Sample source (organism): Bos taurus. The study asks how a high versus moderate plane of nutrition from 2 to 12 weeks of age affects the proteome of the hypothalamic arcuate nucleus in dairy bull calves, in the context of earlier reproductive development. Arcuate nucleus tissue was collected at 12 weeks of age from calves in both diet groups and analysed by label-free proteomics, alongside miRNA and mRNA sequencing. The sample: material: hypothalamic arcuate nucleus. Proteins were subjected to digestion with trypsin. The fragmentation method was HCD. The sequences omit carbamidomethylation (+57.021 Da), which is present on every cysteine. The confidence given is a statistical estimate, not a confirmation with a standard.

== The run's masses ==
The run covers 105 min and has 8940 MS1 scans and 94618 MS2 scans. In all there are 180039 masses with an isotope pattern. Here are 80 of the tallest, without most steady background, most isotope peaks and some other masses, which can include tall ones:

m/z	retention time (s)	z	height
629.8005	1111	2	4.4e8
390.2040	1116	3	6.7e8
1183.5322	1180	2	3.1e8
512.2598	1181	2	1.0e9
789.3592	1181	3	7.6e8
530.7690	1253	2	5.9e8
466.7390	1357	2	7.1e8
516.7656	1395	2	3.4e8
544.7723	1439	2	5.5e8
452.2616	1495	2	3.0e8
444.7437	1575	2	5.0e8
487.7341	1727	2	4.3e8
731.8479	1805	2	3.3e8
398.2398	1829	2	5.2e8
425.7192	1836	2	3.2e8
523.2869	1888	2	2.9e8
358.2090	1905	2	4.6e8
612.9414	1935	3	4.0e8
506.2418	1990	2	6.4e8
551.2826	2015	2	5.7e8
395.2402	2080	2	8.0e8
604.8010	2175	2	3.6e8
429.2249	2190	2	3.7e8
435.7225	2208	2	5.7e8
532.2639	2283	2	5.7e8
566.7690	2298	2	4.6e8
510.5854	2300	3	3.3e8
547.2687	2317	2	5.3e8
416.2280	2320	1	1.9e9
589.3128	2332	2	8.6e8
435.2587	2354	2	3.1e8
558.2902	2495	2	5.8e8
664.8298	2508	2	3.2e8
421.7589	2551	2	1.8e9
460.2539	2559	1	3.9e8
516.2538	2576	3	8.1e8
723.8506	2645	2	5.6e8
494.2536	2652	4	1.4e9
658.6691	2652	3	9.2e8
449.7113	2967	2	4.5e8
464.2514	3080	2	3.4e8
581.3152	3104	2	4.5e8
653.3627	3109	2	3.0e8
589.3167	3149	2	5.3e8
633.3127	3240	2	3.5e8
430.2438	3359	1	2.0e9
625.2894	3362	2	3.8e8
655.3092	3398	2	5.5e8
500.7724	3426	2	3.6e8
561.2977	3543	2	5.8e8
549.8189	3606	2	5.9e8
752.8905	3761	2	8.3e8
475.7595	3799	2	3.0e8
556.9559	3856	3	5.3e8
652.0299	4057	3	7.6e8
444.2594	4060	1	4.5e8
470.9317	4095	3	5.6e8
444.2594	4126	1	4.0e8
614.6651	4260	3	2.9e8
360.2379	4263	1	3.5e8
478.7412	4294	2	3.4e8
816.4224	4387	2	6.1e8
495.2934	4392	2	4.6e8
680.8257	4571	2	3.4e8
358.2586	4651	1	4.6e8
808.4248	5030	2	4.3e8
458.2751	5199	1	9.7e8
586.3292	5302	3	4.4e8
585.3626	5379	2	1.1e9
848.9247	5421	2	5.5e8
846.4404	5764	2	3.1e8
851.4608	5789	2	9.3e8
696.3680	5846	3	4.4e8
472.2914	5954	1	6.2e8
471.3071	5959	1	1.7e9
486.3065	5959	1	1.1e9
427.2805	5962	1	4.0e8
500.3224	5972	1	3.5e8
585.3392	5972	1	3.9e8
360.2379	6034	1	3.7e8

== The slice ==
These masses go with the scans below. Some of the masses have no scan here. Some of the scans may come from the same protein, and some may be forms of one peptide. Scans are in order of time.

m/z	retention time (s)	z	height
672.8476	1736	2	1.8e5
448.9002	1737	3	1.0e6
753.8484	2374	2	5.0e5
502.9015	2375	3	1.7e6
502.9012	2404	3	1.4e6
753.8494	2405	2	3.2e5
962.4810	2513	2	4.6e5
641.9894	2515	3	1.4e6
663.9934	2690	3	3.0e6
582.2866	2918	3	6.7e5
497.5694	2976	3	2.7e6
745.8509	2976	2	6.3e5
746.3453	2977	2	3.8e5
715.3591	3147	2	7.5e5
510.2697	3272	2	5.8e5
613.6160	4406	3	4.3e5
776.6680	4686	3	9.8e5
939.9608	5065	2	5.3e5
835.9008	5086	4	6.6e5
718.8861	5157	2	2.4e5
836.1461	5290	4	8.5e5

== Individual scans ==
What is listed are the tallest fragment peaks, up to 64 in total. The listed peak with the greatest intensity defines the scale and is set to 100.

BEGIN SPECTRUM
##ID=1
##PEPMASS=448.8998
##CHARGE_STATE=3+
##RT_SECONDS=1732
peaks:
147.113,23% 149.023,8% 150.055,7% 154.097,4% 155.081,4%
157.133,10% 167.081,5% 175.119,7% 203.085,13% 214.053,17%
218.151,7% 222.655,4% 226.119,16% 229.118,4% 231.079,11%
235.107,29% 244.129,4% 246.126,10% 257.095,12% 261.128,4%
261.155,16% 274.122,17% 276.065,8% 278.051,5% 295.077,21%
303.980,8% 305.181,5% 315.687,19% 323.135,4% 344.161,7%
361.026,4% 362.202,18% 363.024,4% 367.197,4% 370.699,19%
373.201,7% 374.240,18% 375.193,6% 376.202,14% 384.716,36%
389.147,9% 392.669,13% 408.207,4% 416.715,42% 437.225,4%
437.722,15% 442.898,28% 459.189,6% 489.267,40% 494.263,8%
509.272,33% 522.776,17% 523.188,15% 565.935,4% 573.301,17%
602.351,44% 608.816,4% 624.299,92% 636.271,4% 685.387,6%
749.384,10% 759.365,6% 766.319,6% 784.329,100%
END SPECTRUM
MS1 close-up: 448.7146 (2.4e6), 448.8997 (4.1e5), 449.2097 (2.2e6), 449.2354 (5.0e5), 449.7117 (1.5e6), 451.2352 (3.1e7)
Matched peaks:
  175.12 y1
  222.66 y3++
  315.69 y5++
  373.20 y6++
  437.72 y7++
  494.26 y8++
  522.78 y9++
  573.30 y10++
  608.82 y11++
  442.90 precursor-H2O+++
Call: QATGIEDGELRR 0.90
Probable co-eluting peptide: M(+15.99)M(+15.99)LDLNK [z=2] - y1 147.11, y2 261.16, b2 295.08, y3 374.24, y4 489.27, b4 523.19, y5 602.35, b5 636.27, y6 749.38

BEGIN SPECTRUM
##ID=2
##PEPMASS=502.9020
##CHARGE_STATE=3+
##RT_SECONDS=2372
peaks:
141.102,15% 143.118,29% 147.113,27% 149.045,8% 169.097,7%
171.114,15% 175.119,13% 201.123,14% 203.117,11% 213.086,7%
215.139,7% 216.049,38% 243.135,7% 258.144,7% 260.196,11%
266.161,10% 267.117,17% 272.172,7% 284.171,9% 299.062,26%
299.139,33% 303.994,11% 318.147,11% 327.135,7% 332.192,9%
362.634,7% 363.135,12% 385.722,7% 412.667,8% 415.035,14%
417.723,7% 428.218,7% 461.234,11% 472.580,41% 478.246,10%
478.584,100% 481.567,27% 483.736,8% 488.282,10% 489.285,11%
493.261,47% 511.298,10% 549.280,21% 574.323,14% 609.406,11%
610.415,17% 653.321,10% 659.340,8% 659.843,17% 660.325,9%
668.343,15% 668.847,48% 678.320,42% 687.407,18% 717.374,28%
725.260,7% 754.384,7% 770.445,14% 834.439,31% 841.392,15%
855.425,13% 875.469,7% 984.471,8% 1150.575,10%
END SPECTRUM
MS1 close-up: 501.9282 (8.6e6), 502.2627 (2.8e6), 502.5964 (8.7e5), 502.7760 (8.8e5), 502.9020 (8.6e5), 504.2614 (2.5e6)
Matched peaks:
  147.11 y1
  511.30 y4
  754.38 y6
  855.43 y7
  428.22 y7++
  984.47 y8
  549.28 y9++
  258.14 y2-NH3
  483.74 y8-H2O++
  267.12 a2
  481.57 precursor-CH4SO+++
Call: M(+15.99)FDLETNEHVQK 0.90
Probable co-eluting peptide: AVM(+15.99)LLEGQK [z=2] - b2 171.11, b3 318.15, y3 332.19, y4 461.23, y7 834.44

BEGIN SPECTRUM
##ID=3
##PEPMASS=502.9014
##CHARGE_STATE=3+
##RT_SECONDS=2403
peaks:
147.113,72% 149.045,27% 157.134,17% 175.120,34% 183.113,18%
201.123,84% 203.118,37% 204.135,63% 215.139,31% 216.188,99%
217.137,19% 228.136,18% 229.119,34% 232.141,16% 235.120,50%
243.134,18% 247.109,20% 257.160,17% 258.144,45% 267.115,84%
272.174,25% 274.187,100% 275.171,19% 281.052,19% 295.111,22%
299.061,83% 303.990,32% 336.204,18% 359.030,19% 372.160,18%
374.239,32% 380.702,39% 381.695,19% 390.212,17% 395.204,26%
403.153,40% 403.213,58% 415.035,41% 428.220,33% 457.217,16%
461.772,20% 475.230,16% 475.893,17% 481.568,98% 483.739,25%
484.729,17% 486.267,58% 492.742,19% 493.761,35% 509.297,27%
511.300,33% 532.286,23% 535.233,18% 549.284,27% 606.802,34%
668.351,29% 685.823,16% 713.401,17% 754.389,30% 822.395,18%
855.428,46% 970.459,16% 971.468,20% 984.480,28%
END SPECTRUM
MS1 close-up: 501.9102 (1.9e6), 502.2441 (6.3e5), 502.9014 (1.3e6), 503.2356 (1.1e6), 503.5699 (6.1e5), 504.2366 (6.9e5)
The same precursor as scan 2. Recurring here: scan 2's y1, y4, y6, y7, y7++, y8 and y9++.
Matched peaks:
  147.11 y1
  275.17 y2
  374.24 y3
  511.30 y4
  754.39 y6
  855.43 y7
  428.22 y7++
  984.48 y8
  492.74 y8++
  549.28 y9++
  606.80 y10++
  295.11 b2
  257.16 y2-H2O
  258.14 y2-NH3
  483.74 y8-H2O++
  267.12 a2
  481.57 precursor-CH4SO+++
Call: M(+15.99)FDLETNEHVQK 0.99

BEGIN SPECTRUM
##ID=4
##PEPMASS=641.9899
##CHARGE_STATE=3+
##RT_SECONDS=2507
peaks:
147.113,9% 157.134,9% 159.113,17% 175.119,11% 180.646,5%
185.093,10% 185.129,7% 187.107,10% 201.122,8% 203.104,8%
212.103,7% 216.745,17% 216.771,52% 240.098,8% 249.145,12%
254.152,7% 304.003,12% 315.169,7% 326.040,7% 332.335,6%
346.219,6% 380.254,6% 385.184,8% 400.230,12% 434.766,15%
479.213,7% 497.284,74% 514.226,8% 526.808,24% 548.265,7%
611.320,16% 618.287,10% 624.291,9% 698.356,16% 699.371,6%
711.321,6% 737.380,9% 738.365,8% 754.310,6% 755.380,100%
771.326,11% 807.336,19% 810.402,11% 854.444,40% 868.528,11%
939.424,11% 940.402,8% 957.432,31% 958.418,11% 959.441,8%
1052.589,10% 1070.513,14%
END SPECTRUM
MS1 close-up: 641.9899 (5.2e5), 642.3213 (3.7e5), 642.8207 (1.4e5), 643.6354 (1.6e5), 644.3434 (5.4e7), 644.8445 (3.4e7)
Matched peaks:
  175.12 y1
  400.23 y3
  497.28 y4
  249.15 y4++
  611.32 y5
  698.36 y6
  755.38 y7
  854.44 y8
  187.11 b2
  315.17 b3
  957.43 b8
  1070.51 b9
  737.38 y7-H2O
  738.37 y7-NH3
  939.42 b8-H2O
  940.40 b8-NH3
  159.11 a2
  212.10 internal NP
  385.18 internal QQQ
  514.23 internal QQQE
Call: SVQQQEQELVGSNPPQR 0.99

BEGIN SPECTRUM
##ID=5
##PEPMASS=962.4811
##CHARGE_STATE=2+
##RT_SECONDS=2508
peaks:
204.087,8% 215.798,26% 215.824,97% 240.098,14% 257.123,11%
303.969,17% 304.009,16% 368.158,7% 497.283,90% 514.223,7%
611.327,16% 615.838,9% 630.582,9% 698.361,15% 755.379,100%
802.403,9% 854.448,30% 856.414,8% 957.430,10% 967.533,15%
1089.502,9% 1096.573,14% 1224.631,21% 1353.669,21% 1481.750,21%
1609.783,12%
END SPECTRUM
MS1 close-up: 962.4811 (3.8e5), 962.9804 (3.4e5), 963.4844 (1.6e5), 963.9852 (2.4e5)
The same neutral mass as scan 4, in a different charge state and at about the same time. Shared peaks include scan 4's b8, y4, y5, y6, y7 and y8.
Matched peaks:
  497.28 y4
  611.33 y5
  698.36 y6
  755.38 y7
  854.45 y8
  967.53 y9
  1096.57 y10
  1224.63 y11
  1353.67 y12
  1481.75 y13
  1609.78 y14
  957.43 b8
  257.12 internal QQ
  514.22 internal QQQE
Call: SVQQQEQELVGSNPPQR 0.99

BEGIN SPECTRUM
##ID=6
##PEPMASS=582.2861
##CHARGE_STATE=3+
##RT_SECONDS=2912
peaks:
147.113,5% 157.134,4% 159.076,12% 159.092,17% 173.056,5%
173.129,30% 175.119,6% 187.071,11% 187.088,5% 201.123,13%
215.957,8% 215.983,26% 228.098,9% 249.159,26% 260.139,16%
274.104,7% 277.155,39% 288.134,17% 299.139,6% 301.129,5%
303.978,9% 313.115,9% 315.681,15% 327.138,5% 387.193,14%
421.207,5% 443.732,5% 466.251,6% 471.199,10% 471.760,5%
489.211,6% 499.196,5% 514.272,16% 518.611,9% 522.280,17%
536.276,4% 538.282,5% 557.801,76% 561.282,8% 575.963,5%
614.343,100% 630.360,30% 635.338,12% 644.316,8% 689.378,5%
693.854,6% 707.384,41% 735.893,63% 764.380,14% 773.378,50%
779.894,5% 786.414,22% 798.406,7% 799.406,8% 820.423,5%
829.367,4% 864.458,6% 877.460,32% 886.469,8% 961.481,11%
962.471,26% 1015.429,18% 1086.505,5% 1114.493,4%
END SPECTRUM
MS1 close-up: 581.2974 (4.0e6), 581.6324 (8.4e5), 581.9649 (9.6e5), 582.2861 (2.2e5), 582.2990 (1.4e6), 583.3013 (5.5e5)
Matched peaks:
  175.12 y1
  514.27 y5
  644.32 y11++
  693.85 y12++
  779.89 y14++
  187.07 b2
  159.08 a2
Call: DAATVTQM(+15.99)HFLPGQGR 0.90

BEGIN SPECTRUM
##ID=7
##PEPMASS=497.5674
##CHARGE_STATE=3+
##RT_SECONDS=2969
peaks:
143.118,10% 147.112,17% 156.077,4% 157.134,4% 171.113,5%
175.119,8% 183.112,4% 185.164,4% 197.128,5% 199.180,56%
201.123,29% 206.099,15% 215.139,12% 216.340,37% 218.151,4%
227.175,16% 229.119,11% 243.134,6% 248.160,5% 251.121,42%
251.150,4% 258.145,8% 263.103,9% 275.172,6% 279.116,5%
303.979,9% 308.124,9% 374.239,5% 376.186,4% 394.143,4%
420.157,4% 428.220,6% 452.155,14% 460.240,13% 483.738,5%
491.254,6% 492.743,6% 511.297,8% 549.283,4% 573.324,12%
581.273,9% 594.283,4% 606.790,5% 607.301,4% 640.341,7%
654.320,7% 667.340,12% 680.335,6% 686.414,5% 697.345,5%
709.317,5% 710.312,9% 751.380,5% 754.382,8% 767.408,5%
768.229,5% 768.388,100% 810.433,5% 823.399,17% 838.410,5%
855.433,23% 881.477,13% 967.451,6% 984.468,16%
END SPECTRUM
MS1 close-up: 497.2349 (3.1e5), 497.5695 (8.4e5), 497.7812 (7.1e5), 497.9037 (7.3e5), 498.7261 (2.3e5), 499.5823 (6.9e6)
Compared with scan 3, this peptide measures about 16.00 Da lighter. The peaks in common include scan 3's y4, y6, y7, y7++, y8, y8++, y9++ and y10++. Moved by the same mass: that scan's b2 to 279.12.
Matched peaks:
  147.11 y1
  275.17 y2
  374.24 y3
  511.30 y4
  640.34 y5
  754.38 y6
  855.43 y7
  428.22 y7++
  984.47 y8
  492.74 y8++
  549.28 y9++
  606.79 y10++
  680.34 y11++
  279.12 b2
  394.14 b3
  258.15 y2-NH3
  838.41 y7-NH3
  967.45 y8-NH3
  483.74 y8-H2O++
  251.12 a2
  376.19 internal FDL
Call: MFDLETNEHVQK 0.90

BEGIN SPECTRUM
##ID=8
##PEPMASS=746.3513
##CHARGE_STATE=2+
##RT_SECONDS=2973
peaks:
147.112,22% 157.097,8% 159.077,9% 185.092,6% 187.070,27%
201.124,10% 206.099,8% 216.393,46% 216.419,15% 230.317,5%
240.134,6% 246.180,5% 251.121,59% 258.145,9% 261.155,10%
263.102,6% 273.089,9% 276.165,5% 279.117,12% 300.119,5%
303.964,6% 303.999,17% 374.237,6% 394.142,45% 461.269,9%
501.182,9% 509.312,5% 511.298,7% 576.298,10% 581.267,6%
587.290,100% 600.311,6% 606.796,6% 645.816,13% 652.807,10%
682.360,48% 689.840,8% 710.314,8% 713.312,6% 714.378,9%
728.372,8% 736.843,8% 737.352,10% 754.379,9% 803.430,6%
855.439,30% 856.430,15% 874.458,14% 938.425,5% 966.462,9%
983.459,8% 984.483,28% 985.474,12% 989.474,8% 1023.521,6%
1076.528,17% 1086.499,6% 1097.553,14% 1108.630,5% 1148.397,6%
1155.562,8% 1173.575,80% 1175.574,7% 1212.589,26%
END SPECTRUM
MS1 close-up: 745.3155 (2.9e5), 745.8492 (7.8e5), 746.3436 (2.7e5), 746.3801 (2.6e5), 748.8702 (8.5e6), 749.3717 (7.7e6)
Matched peaks:
  147.11 y1
  374.24 y3
  511.30 y4
  754.38 y6
  855.44 y7
  984.48 y8
  1097.55 y9
  1212.59 y10
  606.80 y10++
  279.12 b2
  394.14 b3
  258.15 y2-NH3
  737.35 y6-NH3
  966.46 y8-H2O
  251.12 a2
  736.84 precursor-H2O++
Call: MFDLETNEHVQK isolated at M+1 0.99

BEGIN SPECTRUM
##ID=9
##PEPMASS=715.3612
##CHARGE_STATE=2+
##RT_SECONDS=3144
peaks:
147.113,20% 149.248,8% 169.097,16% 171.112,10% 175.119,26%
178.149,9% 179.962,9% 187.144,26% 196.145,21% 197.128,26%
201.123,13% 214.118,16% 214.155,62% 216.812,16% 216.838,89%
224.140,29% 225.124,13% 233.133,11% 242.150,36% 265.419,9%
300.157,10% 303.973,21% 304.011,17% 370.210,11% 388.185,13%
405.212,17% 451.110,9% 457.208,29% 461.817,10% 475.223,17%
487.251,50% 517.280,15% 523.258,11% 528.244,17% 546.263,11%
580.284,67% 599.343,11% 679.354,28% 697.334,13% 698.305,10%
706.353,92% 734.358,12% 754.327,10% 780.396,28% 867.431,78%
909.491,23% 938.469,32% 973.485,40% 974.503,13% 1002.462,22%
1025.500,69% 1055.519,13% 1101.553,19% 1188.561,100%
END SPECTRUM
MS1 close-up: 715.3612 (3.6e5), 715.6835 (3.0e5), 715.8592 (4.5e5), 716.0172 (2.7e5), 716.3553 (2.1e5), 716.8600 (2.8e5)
Matched peaks:
  175.12 y1
  523.26 y4
  580.28 y5
  679.35 y6
  780.40 y7
  867.43 y8
  938.47 y9
  1025.50 y10
  1188.56 y11
  242.15 b2
  405.21 b3
  224.14 b2-H2O
  225.12 b2-NH3
  388.19 b3-NH3
  475.22 b4-NH3
  546.26 b5-NH3
  214.16 a2
  706.35 precursor-H2O++
  201.12 internal TV
Call: QLYSASTVGSFNR 0.90

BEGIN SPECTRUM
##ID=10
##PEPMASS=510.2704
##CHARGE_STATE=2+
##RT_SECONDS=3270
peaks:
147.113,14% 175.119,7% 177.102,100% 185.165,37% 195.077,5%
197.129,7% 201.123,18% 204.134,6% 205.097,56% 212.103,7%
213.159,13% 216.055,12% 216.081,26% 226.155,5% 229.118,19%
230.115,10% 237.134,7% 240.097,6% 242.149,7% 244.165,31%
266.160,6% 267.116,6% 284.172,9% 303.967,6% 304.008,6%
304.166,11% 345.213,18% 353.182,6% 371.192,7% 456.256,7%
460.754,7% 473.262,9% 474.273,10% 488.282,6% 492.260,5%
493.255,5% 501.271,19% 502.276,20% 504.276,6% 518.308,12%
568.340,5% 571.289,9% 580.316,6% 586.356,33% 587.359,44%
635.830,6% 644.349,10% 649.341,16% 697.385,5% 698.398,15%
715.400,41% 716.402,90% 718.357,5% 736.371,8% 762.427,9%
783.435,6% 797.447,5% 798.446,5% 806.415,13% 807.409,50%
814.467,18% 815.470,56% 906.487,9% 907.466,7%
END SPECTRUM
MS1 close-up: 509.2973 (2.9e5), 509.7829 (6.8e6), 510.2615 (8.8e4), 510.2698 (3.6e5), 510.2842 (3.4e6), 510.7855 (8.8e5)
Matched peaks:
  147.11 y1
  284.17 y2
  502.28 y4
  649.34 y5
  762.43 y6
  371.19 b3
  736.37 b6
  266.16 y2-H2O
  240.10 b2-H2O
  353.18 b3-H2O
  571.29 b5-H2O
  718.36 b6-H2O
  230.12 a2
  501.27 precursor-H2O++
Call: QELFAFHK 0.90
Probable co-eluting peptide: GFVEIQTPK [z=2] - b2 205.10, y2 244.17, b3 304.17, y3 345.21, y5 586.36, y6 715.40, y7 814.47

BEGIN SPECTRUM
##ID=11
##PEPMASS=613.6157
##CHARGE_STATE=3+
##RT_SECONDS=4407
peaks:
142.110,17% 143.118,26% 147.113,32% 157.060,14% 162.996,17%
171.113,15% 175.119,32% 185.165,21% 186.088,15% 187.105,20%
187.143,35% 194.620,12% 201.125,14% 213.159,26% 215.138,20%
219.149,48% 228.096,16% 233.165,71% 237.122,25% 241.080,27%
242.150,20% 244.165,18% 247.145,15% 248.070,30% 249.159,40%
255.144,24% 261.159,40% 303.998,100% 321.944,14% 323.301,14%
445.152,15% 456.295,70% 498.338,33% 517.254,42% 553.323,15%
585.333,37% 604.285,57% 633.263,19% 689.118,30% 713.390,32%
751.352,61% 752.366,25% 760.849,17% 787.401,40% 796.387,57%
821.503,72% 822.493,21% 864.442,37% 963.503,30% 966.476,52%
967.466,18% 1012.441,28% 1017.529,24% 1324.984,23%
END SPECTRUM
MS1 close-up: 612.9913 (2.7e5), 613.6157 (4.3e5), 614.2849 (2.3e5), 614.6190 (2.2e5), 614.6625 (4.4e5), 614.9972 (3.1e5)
Matched peaks:
  175.12 y1
  517.25 y5
  604.29 y6
  751.35 y7
  864.44 y8
  963.50 y9
  796.39 y15++
  248.07 b2
  255.14 y2-NH3
  445.15 b5-H2O
Call: SCASGEHFVIFSGGMPR 0.90

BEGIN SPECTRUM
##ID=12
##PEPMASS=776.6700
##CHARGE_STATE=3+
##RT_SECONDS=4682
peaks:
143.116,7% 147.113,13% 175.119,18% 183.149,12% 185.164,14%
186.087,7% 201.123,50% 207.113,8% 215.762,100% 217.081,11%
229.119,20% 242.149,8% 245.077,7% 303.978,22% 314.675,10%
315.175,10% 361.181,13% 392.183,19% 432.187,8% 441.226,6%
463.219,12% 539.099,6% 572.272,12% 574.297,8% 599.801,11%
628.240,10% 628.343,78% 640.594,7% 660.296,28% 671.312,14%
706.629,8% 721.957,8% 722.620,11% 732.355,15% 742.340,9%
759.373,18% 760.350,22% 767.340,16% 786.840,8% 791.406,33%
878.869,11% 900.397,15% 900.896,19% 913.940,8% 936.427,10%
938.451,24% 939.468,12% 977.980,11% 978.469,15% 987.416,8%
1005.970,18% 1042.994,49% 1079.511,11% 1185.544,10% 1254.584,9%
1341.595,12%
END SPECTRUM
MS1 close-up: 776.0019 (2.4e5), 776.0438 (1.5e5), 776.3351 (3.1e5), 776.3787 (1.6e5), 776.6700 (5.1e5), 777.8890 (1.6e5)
Matched peaks: no assignments
Call: no reliable match

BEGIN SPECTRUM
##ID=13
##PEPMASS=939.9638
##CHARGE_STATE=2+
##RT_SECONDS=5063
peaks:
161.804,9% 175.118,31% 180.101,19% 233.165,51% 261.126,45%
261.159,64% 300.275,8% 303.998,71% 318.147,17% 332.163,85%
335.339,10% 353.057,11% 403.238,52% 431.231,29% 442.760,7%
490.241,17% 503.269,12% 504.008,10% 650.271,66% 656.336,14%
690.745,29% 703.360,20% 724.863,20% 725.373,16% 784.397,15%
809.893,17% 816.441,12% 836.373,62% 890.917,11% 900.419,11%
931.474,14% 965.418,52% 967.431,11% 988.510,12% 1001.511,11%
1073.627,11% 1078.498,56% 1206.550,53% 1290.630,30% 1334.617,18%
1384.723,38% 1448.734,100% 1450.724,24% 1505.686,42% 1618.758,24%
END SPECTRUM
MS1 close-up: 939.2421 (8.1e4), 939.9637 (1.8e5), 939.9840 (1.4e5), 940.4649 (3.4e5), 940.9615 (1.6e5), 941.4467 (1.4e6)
Matched peaks:
  175.12 y1
  490.24 y3
  650.27 y4
  836.37 y6
  965.42 y7
  1078.50 y8
  1206.55 y9
  1334.62 y10
  1505.69 y12
  1618.76 y13
  809.89 y13++
  261.16 b2
  656.34 b6-NH3
  784.40 b7-NH3
  233.17 a2
Call: IFLGNQQLESVCWER 0.99

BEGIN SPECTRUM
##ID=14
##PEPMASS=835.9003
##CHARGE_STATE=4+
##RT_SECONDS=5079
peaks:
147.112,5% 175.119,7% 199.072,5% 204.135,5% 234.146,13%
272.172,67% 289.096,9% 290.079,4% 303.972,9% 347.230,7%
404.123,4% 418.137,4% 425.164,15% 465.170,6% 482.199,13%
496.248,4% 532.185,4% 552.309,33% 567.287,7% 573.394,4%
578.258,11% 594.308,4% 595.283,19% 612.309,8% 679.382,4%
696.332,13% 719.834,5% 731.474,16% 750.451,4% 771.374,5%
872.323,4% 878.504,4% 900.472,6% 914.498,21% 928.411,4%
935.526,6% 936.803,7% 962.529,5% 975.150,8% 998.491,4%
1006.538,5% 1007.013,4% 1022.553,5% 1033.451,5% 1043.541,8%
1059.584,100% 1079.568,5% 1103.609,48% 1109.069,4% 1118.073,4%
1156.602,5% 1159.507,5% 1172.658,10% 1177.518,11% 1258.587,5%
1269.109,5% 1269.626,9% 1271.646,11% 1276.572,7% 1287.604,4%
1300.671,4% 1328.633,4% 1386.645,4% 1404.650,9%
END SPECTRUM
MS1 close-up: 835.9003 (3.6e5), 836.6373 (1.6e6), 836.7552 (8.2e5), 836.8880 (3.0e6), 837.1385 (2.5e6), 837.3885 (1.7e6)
Matched peaks:
  175.12 y1
  272.17 y2
  696.33 y6
  928.41 y8
  936.80 y26+++
  289.10 b3
  418.14 b4
  532.19 b5
Call: AGCENPSISLHVIGLNGPTHDLEMTPPDDPR isolated at M+1 0.55

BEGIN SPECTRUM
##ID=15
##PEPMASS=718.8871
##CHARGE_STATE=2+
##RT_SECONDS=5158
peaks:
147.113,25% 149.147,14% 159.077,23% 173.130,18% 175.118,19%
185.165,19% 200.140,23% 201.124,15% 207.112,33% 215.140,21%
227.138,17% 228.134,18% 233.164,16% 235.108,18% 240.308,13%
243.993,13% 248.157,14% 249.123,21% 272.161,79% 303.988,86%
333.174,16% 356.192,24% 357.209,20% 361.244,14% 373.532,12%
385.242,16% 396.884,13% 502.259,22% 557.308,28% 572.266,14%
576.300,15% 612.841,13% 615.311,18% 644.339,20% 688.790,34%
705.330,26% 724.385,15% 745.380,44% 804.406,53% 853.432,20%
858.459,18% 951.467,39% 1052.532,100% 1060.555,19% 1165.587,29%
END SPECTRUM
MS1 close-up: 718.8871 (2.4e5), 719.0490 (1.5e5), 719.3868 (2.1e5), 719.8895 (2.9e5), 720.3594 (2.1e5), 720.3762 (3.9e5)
Matched peaks:
  147.11 y1
  333.17 y3
  576.30 y6
  705.33 y7
  804.41 y8
  951.47 y9
  1052.53 y10
  1165.59 y11
  159.08 b2
  272.16 b3
  385.24 b4
  228.13 internal GVA
Call: SALITFVESGVADK 0.99

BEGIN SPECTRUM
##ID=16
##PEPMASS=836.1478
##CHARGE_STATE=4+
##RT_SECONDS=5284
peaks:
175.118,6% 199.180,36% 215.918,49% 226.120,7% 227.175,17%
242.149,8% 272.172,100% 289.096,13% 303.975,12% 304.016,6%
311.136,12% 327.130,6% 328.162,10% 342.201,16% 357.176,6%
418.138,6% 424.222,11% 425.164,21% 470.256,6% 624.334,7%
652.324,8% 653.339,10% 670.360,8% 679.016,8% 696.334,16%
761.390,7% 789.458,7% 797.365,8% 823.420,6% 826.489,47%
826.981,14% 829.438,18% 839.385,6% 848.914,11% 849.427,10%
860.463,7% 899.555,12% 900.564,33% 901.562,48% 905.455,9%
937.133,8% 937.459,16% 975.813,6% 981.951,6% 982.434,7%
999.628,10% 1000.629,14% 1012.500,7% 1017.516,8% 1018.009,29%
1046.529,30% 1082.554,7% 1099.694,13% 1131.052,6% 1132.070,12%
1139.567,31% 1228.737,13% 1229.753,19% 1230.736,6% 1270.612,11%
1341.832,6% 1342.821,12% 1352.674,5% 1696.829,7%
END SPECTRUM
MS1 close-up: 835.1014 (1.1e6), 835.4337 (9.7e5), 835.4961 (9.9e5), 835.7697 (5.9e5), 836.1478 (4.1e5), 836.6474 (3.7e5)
Matched peaks:
  175.12 y1
  272.17 y2
  696.33 y6
  839.39 y15++
  981.95 y18++
  937.13 y26+++
  289.10 b3
  418.14 b4
  937.46 y26+++ isotope
Call: AGCENPSISLHVIGLN(+0.98)GPTHDLEMTPPDDPR isolated at M+1 0.85

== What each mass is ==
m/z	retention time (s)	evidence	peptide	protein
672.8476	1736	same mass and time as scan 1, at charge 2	QATGIEDGELRR	CUL4B
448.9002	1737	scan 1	QATGIEDGELRR	CUL4B
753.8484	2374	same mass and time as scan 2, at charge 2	M(+15.99)FDLETNEHVQK	DPP6
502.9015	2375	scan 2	M(+15.99)FDLETNEHVQK	DPP6
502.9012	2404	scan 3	M(+15.99)FDLETNEHVQK	DPP6
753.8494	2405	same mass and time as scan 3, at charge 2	M(+15.99)FDLETNEHVQK	DPP6
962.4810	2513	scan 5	SVQQQEQELVGSNPPQR	a variant or close relative of DPP6
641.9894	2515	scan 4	SVQQQEQELVGSNPPQR	a variant or close relative of DPP6
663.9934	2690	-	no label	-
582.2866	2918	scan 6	DAATVTQM(+15.99)HFLPGQGR	LLGL1
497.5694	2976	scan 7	MFDLETNEHVQK	DPP6
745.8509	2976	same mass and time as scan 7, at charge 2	MFDLETNEHVQK	DPP6
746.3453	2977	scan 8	MFDLETNEHVQK isolated at M+1	DPP6
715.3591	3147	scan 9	QLYSASTVGSFNR	DPP6
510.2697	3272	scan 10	QELFAFHK	LLGL1
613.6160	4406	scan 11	SCASGEHFVIFSGGMPR	LLGL1
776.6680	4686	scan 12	no label	-
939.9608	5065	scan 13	IFLGNQQLESVCWER	LLGL1
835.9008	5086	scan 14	AGCENPSISLHVIGLNGPTHDLEMTPPDDPR isolated at M+1 (uncertain)	DPP6, if the peptide is right
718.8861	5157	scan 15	SALITFVESGVADK	NMI
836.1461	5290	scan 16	AGCENPSISLHVIGLN(+0.98)GPTHDLEMTPPDDPR isolated at M+1	DPP6

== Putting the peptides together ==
- Scans 2, 3, 4, 5, 7, 8, 9 and 16: 4 peptides of A-type potassium channel modulatory protein DPP6 (DPP6, P42659) or of its close relatives. Scan 14 may belong here too.
- Scans 6, 10, 11 and 13: 4 peptides of LLGL scribble cell polarity complex component 1 (LLGL1, E1BMF9). These scans cover residues 46-53, 100-115, 259-273 and 324-340 of its 1088 residues.